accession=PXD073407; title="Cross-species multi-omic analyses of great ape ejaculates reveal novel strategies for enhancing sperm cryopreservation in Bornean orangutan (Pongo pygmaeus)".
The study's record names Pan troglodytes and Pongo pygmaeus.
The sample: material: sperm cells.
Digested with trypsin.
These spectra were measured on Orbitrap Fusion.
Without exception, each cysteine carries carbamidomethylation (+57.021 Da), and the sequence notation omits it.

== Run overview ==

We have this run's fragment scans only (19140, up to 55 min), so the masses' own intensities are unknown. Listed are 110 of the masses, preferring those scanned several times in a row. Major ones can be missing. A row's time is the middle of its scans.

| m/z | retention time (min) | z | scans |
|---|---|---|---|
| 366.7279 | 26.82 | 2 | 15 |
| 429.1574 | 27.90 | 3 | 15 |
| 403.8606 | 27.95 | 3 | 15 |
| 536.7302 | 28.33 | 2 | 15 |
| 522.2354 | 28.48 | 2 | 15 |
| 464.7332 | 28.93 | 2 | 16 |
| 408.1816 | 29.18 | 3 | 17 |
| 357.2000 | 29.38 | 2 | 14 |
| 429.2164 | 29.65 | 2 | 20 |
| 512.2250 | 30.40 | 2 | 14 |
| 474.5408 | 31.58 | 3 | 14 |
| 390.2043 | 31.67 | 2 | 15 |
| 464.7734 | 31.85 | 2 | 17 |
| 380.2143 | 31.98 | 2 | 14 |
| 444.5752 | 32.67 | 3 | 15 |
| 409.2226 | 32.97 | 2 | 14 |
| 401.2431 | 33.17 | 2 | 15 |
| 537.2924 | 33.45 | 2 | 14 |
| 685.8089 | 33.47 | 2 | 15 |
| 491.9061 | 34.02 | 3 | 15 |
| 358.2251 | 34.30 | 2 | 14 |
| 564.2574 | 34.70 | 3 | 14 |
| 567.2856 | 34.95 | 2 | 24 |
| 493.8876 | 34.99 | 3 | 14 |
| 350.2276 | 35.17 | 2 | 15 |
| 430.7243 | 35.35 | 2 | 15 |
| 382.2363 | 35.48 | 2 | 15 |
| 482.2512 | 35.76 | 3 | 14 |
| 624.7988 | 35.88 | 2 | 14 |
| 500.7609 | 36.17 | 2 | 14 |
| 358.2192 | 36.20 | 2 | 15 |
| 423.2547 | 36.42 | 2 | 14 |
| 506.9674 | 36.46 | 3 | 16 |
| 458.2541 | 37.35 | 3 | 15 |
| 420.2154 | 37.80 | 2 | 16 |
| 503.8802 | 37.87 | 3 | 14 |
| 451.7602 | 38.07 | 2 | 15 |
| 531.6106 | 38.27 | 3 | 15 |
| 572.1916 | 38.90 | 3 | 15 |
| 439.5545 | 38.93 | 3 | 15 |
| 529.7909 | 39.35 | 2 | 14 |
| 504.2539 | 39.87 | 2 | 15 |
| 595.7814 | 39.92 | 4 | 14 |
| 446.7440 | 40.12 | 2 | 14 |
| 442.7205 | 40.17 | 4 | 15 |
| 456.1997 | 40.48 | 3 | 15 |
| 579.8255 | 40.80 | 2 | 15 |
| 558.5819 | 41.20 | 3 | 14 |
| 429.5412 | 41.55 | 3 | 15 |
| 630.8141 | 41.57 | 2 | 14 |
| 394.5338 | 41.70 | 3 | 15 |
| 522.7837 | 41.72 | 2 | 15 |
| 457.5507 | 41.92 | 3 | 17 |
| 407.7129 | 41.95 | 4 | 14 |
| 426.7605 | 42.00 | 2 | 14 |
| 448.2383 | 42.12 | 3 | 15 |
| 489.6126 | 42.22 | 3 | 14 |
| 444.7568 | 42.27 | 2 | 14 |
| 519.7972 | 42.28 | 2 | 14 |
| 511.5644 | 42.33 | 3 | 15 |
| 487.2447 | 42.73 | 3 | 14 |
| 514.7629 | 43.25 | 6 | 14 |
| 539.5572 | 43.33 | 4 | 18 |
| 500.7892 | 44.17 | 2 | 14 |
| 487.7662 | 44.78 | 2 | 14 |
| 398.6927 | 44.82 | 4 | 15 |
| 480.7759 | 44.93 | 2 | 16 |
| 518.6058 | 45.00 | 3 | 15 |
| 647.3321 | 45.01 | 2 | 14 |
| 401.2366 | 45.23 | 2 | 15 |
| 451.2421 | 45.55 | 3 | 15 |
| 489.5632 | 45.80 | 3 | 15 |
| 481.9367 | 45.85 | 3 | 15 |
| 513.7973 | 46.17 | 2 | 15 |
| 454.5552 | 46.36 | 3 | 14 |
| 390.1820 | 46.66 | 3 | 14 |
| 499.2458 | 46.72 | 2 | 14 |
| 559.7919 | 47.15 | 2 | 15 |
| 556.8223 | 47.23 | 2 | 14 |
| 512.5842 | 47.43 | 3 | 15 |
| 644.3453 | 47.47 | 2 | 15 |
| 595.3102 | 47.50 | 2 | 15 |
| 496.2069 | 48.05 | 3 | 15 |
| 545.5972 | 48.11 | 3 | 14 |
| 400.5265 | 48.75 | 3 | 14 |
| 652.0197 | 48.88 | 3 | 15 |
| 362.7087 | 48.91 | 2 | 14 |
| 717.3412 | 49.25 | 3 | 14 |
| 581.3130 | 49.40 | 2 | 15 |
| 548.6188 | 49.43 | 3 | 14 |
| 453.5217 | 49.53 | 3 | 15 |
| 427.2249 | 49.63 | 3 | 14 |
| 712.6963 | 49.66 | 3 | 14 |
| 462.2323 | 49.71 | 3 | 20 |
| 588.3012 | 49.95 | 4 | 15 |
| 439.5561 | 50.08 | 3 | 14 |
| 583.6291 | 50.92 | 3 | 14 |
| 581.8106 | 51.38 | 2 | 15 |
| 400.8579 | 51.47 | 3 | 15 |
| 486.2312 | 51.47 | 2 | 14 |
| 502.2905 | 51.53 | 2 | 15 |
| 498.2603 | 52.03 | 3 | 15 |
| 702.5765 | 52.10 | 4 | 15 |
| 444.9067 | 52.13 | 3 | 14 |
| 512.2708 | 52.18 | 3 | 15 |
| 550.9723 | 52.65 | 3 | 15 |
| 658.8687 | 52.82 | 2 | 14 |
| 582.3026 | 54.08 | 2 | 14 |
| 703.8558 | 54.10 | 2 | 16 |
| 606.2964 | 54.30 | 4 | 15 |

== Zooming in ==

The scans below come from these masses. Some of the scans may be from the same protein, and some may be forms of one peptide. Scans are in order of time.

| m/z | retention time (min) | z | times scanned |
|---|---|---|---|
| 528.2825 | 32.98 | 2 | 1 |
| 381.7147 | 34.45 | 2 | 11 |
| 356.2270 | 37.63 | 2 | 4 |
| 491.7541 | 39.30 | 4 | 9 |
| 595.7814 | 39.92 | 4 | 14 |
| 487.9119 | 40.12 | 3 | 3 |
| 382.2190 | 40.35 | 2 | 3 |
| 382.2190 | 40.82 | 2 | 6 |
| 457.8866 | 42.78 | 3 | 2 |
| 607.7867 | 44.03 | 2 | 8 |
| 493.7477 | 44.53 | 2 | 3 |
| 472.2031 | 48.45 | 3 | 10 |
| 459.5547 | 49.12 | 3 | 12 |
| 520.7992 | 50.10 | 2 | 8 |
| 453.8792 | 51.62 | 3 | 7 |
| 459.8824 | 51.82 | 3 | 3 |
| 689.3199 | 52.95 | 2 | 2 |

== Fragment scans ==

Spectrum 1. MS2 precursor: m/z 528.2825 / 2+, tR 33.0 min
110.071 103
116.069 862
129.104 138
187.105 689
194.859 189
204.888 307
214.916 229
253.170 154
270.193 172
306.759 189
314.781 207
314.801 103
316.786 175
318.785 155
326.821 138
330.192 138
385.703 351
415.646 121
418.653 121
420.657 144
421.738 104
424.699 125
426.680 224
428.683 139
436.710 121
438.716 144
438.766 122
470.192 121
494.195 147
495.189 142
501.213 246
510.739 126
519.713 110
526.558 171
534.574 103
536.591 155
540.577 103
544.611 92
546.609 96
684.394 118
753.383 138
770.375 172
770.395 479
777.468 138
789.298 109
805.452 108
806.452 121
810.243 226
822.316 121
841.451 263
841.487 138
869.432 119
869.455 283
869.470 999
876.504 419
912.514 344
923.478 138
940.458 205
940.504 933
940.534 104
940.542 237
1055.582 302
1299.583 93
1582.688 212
Identified fragments: 869.470 b7, 940.504 b8, 116.069 y1, 187.105 y2, 770.395 b6, 876.504 b8-CH4SO, 385.703 b6++, 912.514 a8, 501.213 int(PM(+15.99)QQ), 270.193 b2, 253.170 b2-NH3, 923.478 b8-NH3, 753.383 b6-NH3
Peptide: LRPM(+15.99)QQVAP
Chance of being right: 0.95
From: Succinyl-CoA:3-ketoacid-coenzyme A transferase (G2HGY4)

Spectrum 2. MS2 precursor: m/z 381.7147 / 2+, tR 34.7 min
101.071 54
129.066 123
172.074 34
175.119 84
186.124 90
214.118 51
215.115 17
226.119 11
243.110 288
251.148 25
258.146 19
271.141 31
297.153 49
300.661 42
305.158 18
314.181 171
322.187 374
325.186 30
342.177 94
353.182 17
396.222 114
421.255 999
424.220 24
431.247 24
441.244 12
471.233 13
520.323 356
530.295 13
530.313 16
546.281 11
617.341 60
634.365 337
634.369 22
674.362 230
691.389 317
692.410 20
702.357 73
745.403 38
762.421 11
Identified fragments: 421.255 y3, 322.187 y2, 520.323 y4, 691.389 y6, 243.110 b3, 674.362 y6-NH3, 314.181 a4, 129.066 b2, 342.177 b4, 186.124 int(NV-CO), 175.119 y1, 617.341 y5-NH3, 101.071 a2, 214.118 int(NV), 271.141 int(GNV), 424.220 b5-NH3, 634.369 y5, 305.158 y2-NH3, 215.115 a3, 441.244 b5, 762.421 parent
Peptide: AGNVVFR
Chance of being right: 0.99
From: Succinyl-CoA:3-ketoacid-coenzyme A transferase (G2HGY4)

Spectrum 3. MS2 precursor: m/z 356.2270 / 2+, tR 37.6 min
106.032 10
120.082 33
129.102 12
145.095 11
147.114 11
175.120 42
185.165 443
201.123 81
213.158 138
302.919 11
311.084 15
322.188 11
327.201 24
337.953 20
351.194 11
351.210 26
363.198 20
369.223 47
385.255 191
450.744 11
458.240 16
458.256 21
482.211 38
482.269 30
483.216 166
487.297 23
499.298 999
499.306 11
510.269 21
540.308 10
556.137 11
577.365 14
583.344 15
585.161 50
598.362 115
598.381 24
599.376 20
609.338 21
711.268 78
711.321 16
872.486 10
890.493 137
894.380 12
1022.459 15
Identified fragments: none
Peptide: no peptide assigned

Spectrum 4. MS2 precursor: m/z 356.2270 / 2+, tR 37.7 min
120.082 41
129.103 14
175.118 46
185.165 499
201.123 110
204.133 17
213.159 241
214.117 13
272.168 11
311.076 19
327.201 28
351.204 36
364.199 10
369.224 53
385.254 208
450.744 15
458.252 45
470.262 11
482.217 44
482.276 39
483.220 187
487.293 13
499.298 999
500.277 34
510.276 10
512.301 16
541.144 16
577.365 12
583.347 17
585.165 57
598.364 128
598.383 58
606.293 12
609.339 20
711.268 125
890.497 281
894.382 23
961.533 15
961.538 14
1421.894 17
Identified fragments: 499.298 y5, 185.165 a2, 213.159 b2, 175.118 y1, 482.276 y5-NH3, 272.168 y2
Peptide: VLGAVPR
Chance of being right: 0.65
From: Alpha-N-acetylglucosaminidase (NAGLU, H2QD21), if the peptide is right

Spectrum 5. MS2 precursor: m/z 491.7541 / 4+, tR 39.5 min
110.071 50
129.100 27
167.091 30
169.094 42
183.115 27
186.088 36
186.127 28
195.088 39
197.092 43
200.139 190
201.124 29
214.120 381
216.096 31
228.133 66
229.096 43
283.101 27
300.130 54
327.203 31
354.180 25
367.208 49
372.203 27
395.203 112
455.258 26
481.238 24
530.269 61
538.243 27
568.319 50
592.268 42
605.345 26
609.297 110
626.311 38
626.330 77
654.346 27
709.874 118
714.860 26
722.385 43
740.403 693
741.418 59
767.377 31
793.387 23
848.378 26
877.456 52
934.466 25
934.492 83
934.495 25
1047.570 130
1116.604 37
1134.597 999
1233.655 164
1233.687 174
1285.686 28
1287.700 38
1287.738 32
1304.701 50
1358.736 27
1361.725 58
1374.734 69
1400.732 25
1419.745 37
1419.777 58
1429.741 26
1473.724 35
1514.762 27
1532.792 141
Identified fragments: none
Peptide: no reliable match

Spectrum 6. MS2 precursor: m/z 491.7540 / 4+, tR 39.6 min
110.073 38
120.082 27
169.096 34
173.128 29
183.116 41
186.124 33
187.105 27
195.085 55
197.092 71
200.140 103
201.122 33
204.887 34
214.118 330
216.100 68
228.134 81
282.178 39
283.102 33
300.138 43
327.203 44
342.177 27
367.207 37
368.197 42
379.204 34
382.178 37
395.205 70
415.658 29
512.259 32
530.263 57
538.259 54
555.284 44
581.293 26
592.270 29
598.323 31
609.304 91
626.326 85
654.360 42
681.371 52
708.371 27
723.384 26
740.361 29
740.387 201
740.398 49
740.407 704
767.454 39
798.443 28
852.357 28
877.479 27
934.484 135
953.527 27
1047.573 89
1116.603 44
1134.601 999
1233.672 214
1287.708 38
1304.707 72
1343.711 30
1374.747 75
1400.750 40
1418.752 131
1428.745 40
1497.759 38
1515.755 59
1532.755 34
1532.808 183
Identified fragments: none
Peptide: unknown

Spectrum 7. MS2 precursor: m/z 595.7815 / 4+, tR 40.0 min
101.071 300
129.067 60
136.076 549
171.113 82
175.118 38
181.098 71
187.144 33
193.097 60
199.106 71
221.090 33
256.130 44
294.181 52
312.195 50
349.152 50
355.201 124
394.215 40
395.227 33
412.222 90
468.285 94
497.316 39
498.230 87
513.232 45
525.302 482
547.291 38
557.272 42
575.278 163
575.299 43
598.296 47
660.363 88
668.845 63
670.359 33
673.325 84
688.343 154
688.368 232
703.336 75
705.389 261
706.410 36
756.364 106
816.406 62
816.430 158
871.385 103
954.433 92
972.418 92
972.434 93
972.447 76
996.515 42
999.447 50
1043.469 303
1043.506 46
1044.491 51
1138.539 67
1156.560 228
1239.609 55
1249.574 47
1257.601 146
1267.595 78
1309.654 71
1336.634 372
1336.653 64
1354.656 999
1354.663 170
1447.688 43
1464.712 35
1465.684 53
Identified fragments: none
Peptide: unassigned

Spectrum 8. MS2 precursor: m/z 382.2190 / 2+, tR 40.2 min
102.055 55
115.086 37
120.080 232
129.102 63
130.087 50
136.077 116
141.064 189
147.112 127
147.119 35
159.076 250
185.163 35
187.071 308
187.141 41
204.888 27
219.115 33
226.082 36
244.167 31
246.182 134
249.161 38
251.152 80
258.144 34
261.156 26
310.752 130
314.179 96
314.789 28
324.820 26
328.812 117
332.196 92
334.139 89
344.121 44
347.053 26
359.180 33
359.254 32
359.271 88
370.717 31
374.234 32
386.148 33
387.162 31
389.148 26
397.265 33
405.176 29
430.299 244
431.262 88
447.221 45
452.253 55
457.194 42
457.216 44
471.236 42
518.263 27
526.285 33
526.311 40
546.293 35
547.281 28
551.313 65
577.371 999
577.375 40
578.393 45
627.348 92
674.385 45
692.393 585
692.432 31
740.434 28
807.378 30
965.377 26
Identified fragments: 577.371 y5, 692.393 y6, 187.071 b2, 159.076 a2, 430.299 y4, 120.080 Imm-F, 246.182 y2, 147.112 y1, 332.196 int(FAL), 334.139 b3, 431.262 int(FALV), 359.271 y3, 129.102 y1-H2O, 130.087 y1-NH3, 447.221 int(DFAL), 674.385 y6-H2O, 387.162 b4-H2O, 405.176 b4, 518.263 b5
Peptide: ADFALVK
Chance of being right: 0.99
From: Succinyl-CoA:3-ketoacid-coenzyme A transferase (G2HGY4)

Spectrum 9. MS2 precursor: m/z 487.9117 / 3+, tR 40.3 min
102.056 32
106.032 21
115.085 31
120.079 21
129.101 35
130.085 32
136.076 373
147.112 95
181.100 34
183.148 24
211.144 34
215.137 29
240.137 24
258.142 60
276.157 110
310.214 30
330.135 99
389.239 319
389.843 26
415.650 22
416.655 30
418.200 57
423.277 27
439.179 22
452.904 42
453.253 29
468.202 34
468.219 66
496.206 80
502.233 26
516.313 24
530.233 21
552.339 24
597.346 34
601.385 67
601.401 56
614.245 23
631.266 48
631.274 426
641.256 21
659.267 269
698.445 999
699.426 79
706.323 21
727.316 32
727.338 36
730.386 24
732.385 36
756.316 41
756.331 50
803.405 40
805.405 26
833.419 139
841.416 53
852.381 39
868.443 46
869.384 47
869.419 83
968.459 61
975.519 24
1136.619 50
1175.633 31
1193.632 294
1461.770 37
Identified fragments: none
Peptide: unknown

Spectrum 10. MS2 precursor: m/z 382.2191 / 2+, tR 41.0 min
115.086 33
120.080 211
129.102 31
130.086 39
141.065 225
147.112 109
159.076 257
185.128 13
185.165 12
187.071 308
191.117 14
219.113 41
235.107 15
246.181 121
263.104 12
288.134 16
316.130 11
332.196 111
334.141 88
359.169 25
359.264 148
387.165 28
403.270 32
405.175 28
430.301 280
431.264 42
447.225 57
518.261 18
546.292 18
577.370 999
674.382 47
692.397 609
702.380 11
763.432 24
The same precursor as scan 8. Recurring here: that scan's b4, b5, y1, y2, y3, y4, y5 and y6.
Identified fragments: 577.370 y5, 692.397 y6, 187.071 b2, 430.301 y4, 159.076 a2, 120.080 Imm-F, 359.264 y3, 246.181 y2, 332.196 int(FAL), 147.112 y1, 334.141 b3, 447.225 int(DFAL), 674.382 y6-H2O, 431.264 int(FALV), 219.113 int(FA), 130.086 y1-NH3, 129.102 y1-H2O, 405.175 b4, 387.165 b4-H2O, 763.432 parent, 518.261 b5, 235.107 int(DF-CO), 191.117 int(FA-CO), 185.128 int(AL), 263.104 int(DF), 316.130 b3-H2O
Peptide: ADFALVK
Chance of being right: 0.99
From: Succinyl-CoA:3-ketoacid-coenzyme A transferase (G2HGY4)

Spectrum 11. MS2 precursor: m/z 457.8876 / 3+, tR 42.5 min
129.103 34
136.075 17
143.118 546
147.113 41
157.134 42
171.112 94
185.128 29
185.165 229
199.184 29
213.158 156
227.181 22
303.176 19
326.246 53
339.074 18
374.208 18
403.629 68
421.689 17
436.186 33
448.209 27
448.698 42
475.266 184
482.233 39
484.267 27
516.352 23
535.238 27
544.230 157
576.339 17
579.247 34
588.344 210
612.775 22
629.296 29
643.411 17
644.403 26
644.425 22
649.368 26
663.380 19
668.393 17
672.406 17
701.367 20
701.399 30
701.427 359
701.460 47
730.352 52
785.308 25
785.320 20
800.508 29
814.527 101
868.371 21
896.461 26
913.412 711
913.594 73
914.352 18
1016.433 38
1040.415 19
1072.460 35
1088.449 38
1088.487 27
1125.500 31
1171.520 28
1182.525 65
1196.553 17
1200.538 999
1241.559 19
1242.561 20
Identified fragments: none
Peptide: unassigned

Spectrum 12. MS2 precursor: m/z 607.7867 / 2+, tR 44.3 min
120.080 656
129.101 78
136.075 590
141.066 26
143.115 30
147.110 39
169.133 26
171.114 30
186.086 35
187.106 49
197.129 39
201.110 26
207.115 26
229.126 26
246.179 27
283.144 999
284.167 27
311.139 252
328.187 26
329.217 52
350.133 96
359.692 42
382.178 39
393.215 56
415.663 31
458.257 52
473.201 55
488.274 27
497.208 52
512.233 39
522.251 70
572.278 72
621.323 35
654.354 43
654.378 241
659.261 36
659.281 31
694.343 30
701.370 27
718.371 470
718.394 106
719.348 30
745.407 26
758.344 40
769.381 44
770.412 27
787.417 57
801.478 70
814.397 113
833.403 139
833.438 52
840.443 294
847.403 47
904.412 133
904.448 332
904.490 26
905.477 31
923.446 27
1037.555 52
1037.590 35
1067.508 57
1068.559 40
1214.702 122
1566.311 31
Identified fragments: 283.144 a2, 120.080 Imm-F, 136.075 Imm-Y, 718.371 y6, 904.448 y8, 840.443 y8-CH4SO, 311.139 b2, 654.378 y6-CH4SO, 833.403 y7, 350.133 int(YAD), 129.101 y1-H2O, 522.251 y4, 1067.508 y9, 393.215 y3, 473.201 int(PVEM(+15.99)), 458.257 y4-CH4SO, 497.208 b4, 329.217 y3-CH4SO, 359.692 y6++, 147.110 y1, 197.129 int(PV), 382.178 b3, 621.323 y5, 246.179 y2, 169.133 int(PV-CO)
Peptide: FYADPVEM(+15.99)VK
Chance of being right: 0.99
From: Succinyl-CoA:3-ketoacid-coenzyme A transferase (G2HGY4)

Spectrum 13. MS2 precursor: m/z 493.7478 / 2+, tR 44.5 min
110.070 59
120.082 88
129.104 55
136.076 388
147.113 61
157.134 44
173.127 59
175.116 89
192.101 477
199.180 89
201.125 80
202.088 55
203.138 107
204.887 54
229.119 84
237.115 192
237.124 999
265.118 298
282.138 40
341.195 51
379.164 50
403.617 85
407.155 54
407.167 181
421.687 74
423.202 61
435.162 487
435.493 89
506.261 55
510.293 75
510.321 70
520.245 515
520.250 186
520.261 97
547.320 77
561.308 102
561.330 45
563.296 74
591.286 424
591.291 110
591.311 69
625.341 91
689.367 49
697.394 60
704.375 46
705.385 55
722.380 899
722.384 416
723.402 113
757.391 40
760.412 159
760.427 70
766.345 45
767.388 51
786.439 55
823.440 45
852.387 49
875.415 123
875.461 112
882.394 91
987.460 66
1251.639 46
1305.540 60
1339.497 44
Identified fragments: 237.124 a2, 591.286 int(PDGHLA), 722.384 y7, 136.076 Imm-Y, 265.118 b2, 520.250 int(PDGHL), 407.167 int(PDGH), 203.138 y2, 625.341 y6, 510.293 y5, 423.202 int(DGHL), 110.070 Imm-H, 704.375 y7-H2O, 823.440 y8, 766.345 b7-H2O
Peptide: YTPDGHLAL
Chance of being right: 0.99
From: Succinyl-CoA:3-ketoacid-coenzyme A transferase (G2HGY4)

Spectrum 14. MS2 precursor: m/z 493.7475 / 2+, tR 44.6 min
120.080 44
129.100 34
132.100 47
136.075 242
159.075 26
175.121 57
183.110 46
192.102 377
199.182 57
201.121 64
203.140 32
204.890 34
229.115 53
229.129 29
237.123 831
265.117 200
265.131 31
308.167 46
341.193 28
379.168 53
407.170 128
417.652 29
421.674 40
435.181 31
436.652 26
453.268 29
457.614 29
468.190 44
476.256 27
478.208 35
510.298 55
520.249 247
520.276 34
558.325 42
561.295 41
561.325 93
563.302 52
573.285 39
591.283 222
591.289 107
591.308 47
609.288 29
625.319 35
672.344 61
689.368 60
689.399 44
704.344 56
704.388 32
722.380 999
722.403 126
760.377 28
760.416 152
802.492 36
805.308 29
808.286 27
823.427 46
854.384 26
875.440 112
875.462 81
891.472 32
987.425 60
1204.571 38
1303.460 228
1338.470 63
Same precursor as scan 13 and at about the same time. Recurring here: scan 13's b2, y2, y5, y7 and y8.
Identified fragments: 722.380 y7, 237.123 a2, 520.249 int(PDGHL), 136.075 Imm-Y, 591.283 int(PDGHLA), 265.117 b2, 510.298 y5, 132.100 y1, 823.427 y8, 625.319 y6, 203.140 y2
Peptide: YTPDGHLAL
Chance of being right: 0.99
From: Succinyl-CoA:3-ketoacid-coenzyme A transferase (G2HGY4)

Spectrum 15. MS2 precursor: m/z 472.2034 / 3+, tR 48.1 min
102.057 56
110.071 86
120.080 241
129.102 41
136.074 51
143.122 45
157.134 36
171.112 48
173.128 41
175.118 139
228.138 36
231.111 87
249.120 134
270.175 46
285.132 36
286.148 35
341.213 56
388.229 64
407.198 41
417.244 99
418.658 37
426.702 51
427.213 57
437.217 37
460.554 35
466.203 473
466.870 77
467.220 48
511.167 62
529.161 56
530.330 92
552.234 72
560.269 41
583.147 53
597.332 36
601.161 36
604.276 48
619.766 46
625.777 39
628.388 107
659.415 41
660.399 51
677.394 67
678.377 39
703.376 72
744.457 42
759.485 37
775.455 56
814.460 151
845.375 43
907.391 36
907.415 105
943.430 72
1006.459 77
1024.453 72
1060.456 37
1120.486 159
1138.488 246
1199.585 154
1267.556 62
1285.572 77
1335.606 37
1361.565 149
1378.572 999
Identified fragments: 466.203 parent-H2O+++, 1138.488 y9, 120.080 Imm-F, 1120.486 y9-H2O, 814.460 y6, 175.118 y1, 249.120 a2, 417.244 y3, 530.330 y4, 110.071 Imm-H, 1006.459 y8-H2O, 1285.572 y10, 1024.453 y8, 677.394 y5, 1267.556 y10-H2O, 102.057 a1, 583.147 b5-H2O, 285.132 int(HF), 601.161 b5, 286.148 y2-H2O
Peptide: EFNGDHFLLER plus a calcium ion in place of two protons (+37.947 Da), site not determined
Chance of being right: 0.90
From: Succinyl-CoA:3-ketoacid-coenzyme A transferase (G2HGY4)

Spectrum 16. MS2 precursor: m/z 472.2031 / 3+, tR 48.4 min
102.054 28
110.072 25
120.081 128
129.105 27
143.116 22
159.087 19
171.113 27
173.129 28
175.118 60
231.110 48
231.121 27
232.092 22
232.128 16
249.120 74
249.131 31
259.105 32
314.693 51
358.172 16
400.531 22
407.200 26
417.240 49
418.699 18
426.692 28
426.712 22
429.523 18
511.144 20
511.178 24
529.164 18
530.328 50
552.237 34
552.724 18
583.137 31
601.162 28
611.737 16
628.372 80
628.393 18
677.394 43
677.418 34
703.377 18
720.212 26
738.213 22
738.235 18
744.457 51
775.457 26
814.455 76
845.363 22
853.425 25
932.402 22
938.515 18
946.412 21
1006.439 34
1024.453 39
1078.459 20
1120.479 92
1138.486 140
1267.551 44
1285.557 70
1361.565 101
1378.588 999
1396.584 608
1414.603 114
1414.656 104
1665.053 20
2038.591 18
The same precursor as scan 15 and at about the same time. Shared peaks include that scan's y1, y3, y4, y5, y6, y8, y9 and y10.
Identified fragments: 1138.486 y9, 120.081 Imm-F, 1414.603 parent, 1120.479 y9-H2O, 814.455 y6, 249.120 a2, 1285.557 y10, 175.118 y1, 530.328 y4, 417.240 y3, 1267.551 y10-H2O, 677.394 y5, 1024.453 y8, 1006.439 y8-H2O, 259.105 b2-H2O, 583.137 b5-H2O, 601.162 b5, 102.054 a1, 720.212 b6-H2O, 110.072 Imm-H, 738.213 b6, 611.737 b10-H2O++
Peptide: EFNGDHFLLER + a calcium ion in place of two protons (+37.947 Da) (site open)
Chance of being right: 0.90
From: Succinyl-CoA:3-ketoacid-coenzyme A transferase (G2HGY4)

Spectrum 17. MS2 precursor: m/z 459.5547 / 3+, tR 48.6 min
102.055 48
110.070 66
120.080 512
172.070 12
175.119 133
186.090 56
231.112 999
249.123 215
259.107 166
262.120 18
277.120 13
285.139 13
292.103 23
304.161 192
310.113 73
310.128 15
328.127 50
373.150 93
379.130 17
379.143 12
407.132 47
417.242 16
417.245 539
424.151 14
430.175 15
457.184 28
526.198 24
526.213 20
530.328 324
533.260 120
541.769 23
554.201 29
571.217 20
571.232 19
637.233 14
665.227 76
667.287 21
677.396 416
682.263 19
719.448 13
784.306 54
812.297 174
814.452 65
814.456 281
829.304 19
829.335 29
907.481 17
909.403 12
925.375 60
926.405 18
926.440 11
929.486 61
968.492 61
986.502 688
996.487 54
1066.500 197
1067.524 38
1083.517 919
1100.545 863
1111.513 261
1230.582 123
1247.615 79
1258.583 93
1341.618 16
Relative to scan 16, the neutral mass is about 37.95 Da lighter. The peaks in common include scan 16's y1, y3, y4, y5 and y6. Moved by the same mass: that scan's y8 to 986.502, y9 to 1100.545, y10 to 1247.615.
Identified fragments: 1083.517 y9-NH3, 1100.545 y9, 986.502 y8, 417.245 y3, 120.080 Imm-F, 677.396 y5, 530.328 y4, 814.456 y6, 249.123 a2, 304.161 y2, 259.107 b2-H2O, 175.119 y1, 1230.582 y10-NH3, 373.150 b3-H2O, 1247.615 y10, 310.113 int(GDH), 110.070 Imm-H, 968.492 y8-H2O, 929.486 y7, 102.055 a1, 829.335 b7-H2O, 457.184 int(GDHF), 541.769 y9-H2O++, 682.263 b6-H2O, 262.120 int(FN), 430.175 b4-H2O, 277.120 b2, 172.070 int(NG)
Peptide: EFNGDHFLLER
Chance of being right: 0.99
From: Succinyl-CoA:3-ketoacid-coenzyme A transferase (G2HGY4)

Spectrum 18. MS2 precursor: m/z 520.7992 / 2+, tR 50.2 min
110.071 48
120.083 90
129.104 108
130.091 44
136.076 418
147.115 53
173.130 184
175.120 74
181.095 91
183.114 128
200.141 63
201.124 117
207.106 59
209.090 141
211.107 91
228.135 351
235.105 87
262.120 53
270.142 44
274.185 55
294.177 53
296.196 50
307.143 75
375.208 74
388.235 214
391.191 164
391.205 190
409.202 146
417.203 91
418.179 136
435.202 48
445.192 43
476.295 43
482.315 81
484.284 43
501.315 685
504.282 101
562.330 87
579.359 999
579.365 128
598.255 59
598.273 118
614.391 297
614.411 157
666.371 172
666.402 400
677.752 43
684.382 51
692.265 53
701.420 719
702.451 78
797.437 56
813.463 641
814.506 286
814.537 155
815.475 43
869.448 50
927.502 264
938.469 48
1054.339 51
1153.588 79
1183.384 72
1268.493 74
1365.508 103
Identified fragments: 579.359 y5, 813.463 y7, 666.402 y6, 228.135 b2, 927.502 y8, 211.107 b2-NH3, 120.083 Imm-F, 562.330 y5-NH3, 482.315 y4, 375.208 b3, 175.120 y1, 200.141 a2
Peptide: INFSPPLPR
Chance of being right: 0.80
From: Amine oxidase (IL4I1, A0A6D2X3D7), if the peptide is right

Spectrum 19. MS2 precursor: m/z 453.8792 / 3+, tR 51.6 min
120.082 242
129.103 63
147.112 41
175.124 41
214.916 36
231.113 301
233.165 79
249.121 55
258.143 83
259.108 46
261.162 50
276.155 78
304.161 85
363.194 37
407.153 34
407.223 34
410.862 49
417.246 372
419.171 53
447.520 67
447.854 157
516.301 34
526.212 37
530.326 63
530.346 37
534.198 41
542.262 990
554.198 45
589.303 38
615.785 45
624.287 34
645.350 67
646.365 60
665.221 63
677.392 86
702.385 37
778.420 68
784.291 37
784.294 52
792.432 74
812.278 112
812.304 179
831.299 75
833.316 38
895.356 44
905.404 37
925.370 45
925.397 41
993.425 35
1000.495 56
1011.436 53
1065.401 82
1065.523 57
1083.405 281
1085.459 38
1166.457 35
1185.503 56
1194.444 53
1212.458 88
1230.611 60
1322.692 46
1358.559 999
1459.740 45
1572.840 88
Against scan 17, this peptide measures about 17.03 Da lighter. Recurring here: that scan's y2, y3, y4 and y5. Shifted by that mass: scan 17's y10 to 1230.611.
Identified fragments: 542.262 y9++, 417.246 y3, 120.082 Imm-F, 812.304 b7-H2O, 677.392 y5, 304.161 y2, 665.221 b6-H2O, 530.326 y4, 1230.611 y10, 1065.523 y9-H2O, 1185.503 b10, 249.121 a2, 259.108 b2-H2O, 615.785 y10++, 925.397 b8-H2O, 407.153 b7-NH3++
Peptide: EFN(-17.03)GDHFLLER
Chance of being right: 0.70
From: Succinyl-CoA:3-ketoacid-coenzyme A transferase (G2HGY4), if the peptide is right

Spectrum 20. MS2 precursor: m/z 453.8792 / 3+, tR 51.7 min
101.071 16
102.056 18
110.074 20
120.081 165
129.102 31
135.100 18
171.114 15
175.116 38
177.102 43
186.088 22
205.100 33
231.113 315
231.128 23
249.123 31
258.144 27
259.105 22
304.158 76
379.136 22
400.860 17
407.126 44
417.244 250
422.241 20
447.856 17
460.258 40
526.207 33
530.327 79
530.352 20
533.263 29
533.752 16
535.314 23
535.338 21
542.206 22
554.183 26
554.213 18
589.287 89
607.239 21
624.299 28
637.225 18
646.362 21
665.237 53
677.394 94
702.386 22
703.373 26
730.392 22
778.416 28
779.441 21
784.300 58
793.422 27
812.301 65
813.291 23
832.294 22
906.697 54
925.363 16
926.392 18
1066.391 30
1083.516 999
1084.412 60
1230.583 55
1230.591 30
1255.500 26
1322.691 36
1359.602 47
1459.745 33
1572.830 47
Relative to scan 17, this peptide measures about 17.03 Da lighter. Recurring here: scan 17's y1, y2, y3, y4 and y5. Moved by the same mass: that scan's y9 to 1083.516, y10 to 1230.591.
Identified fragments: 1083.516 y9, 417.244 y3, 120.081 Imm-F, 677.394 y5, 530.327 y4, 304.158 y2, 812.301 b7-H2O, 407.126 int(N(-17.03)GDH), 175.116 y1, 249.123 a2, 1230.591 y10, 259.105 b2-H2O, 102.056 a1, 533.752 y9-NH3++
Peptide: EFN(-17.03)GDHFLLER
Chance of being right: 0.70
From: Succinyl-CoA:3-ketoacid-coenzyme A transferase (G2HGY4), if the peptide is right

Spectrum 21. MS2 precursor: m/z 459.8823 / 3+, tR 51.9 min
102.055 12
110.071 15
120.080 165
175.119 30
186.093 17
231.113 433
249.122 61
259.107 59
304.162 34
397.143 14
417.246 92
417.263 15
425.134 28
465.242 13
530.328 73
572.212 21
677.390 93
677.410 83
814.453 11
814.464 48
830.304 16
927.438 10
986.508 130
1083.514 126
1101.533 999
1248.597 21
Relative to scan 17, this peptide measures about 0.98 Da heavier. Shared peaks include scan 17's y1, y2, y3, y4, y5, y6 and y8. Shifted by that mass: that scan's y9 to 1101.533, y10 to 1248.597.
Identified fragments: 1101.533 y9, 120.080 Imm-F, 986.508 y8, 1083.514 y9-H2O, 677.390 y5, 417.246 y3, 530.328 y4, 249.122 a2, 259.107 b2-H2O, 304.162 y2, 175.119 y1, 1248.597 y10, 830.304 b7-H2O, 110.071 Imm-H, 465.242 y7++, 102.055 a1, 814.453 y6
Peptide: EFN(+0.98)GDHFLLER
Chance of being right: 0.99
From: Succinyl-CoA:3-ketoacid-coenzyme A transferase (G2HGY4)

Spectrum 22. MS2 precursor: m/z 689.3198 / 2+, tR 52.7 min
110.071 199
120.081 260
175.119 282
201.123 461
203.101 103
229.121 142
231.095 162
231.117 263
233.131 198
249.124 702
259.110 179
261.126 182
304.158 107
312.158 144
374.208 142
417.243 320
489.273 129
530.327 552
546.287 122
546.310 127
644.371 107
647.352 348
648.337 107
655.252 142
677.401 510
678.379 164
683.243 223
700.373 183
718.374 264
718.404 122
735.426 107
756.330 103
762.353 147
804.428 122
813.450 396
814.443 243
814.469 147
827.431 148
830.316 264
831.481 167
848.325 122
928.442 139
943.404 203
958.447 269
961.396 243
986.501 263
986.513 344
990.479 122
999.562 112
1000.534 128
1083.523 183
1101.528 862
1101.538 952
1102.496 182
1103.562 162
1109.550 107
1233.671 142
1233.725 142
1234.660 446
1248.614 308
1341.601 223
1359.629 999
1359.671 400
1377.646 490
The same neutral mass as scan 21, in a different charge state. Shared peaks include that scan's y2, y3, y4, y5, y6, y8, y9 and y10.
Identified fragments: 1101.528 y9, 249.124 a2, 530.327 y4, 677.401 y5, 1377.646 parent, 417.243 y3, 1248.614 y10, 175.119 y1, 830.316 b7-H2O, 986.501 y8, 120.081 Imm-F, 961.396 b8, 683.243 b6-H2O, 943.404 b8-H2O, 110.071 Imm-H, 1083.523 y9-H2O, 259.110 b2-H2O, 814.469 y6, 848.325 b7, 304.158 y2
Peptide: EFN(+0.98)GDHFLLER
Chance of being right: 0.99
From: Succinyl-CoA:3-ketoacid-coenzyme A transferase (G2HGY4)

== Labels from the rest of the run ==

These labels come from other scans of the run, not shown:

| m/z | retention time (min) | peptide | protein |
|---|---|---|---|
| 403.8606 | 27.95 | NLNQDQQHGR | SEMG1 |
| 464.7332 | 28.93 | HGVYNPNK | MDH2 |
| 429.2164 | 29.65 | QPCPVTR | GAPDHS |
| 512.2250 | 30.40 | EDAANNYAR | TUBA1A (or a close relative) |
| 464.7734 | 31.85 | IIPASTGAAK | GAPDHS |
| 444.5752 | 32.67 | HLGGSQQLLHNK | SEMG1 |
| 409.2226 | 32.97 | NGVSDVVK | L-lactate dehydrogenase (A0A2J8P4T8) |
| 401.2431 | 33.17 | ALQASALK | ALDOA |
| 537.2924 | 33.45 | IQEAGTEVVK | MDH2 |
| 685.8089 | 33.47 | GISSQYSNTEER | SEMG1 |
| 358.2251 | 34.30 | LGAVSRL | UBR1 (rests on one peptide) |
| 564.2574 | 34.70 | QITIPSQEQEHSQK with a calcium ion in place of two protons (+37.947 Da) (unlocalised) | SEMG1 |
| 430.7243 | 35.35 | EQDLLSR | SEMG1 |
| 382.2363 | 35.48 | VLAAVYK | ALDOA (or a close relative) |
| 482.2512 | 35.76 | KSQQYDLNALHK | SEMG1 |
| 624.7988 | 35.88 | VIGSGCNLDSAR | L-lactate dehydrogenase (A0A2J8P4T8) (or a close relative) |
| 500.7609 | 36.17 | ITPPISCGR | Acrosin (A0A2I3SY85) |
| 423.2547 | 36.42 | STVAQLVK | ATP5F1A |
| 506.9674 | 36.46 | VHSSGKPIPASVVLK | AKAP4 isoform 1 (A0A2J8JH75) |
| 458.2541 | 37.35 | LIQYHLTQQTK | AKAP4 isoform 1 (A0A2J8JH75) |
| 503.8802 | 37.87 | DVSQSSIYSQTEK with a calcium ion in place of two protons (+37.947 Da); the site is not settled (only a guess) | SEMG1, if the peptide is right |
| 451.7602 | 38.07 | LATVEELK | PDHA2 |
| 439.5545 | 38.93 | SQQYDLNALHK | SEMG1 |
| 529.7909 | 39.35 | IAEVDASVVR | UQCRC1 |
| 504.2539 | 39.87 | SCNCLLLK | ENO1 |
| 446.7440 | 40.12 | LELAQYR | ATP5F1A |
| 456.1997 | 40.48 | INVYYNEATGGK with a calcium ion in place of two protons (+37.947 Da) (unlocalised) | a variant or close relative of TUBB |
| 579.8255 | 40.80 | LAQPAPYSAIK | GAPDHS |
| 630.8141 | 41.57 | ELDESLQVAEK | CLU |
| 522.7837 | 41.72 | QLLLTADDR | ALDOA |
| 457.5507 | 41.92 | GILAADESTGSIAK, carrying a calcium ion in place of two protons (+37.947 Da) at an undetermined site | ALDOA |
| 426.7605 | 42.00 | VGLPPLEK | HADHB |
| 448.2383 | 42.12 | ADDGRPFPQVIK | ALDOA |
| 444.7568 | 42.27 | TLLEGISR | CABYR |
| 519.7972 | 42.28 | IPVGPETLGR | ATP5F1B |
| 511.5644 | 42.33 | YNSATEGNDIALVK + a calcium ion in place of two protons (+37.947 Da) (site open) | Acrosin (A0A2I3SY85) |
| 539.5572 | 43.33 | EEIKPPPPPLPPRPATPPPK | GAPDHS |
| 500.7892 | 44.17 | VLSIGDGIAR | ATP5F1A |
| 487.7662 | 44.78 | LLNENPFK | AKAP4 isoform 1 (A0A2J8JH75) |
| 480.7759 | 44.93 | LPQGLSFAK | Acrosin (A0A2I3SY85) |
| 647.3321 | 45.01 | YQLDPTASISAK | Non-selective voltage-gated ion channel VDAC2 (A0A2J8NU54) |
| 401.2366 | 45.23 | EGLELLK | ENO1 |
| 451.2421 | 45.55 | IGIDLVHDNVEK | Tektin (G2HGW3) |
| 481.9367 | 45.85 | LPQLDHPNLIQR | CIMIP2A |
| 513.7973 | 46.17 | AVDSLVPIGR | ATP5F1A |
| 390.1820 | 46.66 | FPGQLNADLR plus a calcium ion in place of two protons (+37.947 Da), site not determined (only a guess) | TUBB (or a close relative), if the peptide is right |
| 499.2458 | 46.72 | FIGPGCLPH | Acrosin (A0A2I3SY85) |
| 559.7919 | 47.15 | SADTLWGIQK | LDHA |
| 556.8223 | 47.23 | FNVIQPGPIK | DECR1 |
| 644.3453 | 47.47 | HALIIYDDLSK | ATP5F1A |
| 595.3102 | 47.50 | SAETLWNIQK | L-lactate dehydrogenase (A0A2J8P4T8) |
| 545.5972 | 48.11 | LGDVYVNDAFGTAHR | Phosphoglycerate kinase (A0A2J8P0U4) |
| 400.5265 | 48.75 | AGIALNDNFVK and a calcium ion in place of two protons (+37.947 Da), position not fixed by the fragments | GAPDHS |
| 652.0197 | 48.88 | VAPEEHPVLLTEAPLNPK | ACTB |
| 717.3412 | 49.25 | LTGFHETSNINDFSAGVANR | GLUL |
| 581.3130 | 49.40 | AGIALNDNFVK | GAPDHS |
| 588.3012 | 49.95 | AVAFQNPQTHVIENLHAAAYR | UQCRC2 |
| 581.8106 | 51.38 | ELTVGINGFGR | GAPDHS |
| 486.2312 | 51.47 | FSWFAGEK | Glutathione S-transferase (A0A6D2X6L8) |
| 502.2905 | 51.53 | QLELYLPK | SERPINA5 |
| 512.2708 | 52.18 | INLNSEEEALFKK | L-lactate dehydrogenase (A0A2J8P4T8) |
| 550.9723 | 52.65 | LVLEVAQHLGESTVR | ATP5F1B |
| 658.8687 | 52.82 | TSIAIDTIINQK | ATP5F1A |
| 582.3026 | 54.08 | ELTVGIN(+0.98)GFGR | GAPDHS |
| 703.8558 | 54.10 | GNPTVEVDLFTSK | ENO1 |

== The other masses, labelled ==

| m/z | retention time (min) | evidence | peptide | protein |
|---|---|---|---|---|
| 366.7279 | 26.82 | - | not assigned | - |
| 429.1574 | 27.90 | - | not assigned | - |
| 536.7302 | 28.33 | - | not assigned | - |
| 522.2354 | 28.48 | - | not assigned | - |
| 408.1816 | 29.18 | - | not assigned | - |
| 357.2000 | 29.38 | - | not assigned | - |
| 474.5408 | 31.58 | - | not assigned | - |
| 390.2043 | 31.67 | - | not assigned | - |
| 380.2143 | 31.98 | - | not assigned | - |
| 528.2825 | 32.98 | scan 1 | LRPM(+15.99)QQVAP | Succinyl-CoA:3-ketoacid-coenzyme A transferase (G2HGY4) |
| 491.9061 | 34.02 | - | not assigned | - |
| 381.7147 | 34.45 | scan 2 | AGNVVFR | Succinyl-CoA:3-ketoacid-coenzyme A transferase (G2HGY4) |
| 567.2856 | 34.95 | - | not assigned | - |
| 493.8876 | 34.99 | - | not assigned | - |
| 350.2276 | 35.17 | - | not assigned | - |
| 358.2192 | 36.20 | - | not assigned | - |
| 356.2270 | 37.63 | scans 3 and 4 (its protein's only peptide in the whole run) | VLGAVPR (uncertain) | NAGLU, if the peptide is right (rests on one peptide) |
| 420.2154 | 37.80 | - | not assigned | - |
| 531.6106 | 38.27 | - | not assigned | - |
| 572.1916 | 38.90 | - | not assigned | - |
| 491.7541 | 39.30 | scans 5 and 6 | not assigned | - |
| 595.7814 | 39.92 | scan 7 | not assigned | - |
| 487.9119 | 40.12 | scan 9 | not assigned | - |
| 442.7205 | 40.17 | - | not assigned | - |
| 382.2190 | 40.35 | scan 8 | ADFALVK | Succinyl-CoA:3-ketoacid-coenzyme A transferase (G2HGY4) |
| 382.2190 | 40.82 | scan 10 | ADFALVK | Succinyl-CoA:3-ketoacid-coenzyme A transferase (G2HGY4) |
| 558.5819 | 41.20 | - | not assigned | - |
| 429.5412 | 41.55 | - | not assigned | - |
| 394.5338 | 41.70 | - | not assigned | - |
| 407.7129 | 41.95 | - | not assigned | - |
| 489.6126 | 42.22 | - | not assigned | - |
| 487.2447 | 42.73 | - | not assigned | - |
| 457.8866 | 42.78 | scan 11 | not assigned | - |
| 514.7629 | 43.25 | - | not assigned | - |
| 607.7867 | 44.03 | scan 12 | FYADPVEM(+15.99)VK | Succinyl-CoA:3-ketoacid-coenzyme A transferase (G2HGY4) |
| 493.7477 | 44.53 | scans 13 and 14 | YTPDGHLAL | Succinyl-CoA:3-ketoacid-coenzyme A transferase (G2HGY4) |
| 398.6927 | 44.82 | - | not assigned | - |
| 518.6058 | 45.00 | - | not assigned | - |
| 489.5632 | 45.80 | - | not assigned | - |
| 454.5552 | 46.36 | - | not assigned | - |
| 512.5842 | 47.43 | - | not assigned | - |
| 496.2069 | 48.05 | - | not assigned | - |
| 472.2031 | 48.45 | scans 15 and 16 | EFNGDHFLLER with a calcium ion in place of two protons (+37.947 Da); the site is not settled | Succinyl-CoA:3-ketoacid-coenzyme A transferase (G2HGY4) |
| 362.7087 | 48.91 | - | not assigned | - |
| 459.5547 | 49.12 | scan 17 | EFNGDHFLLER | Succinyl-CoA:3-ketoacid-coenzyme A transferase (G2HGY4) |
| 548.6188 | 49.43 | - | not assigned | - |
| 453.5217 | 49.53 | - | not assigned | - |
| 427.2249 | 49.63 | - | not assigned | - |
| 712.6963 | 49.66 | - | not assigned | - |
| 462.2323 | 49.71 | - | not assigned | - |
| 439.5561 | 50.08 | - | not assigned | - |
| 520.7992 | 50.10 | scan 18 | INFSPPLPR (uncertain) | IL4I1, if the peptide is right |
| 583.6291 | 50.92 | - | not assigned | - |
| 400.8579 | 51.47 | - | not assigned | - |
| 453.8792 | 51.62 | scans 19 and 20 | EFN(-17.03)GDHFLLER (uncertain) | Succinyl-CoA:3-ketoacid-coenzyme A transferase (G2HGY4), if the peptide is right |
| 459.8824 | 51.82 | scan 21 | EFN(+0.98)GDHFLLER | Succinyl-CoA:3-ketoacid-coenzyme A transferase (G2HGY4) |
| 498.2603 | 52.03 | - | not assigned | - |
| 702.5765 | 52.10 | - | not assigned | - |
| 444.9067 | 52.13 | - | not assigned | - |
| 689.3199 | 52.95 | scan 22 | EFN(+0.98)GDHFLLER | Succinyl-CoA:3-ketoacid-coenzyme A transferase (G2HGY4) |
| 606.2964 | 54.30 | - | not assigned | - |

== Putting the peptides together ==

- Scans 1, 2, 8, 10, 12, 13, 14, 15, 16, 17, 21 and 22: 6 peptides of Succinyl-CoA:3-ketoacid-coenzyme A transferase (G2HGY4). These scans cover residues 42-51, 174-182, 191-201, 205-211, 218-224 and 509-517 of its 517 residues. Scans 19 and 20 may belong here too.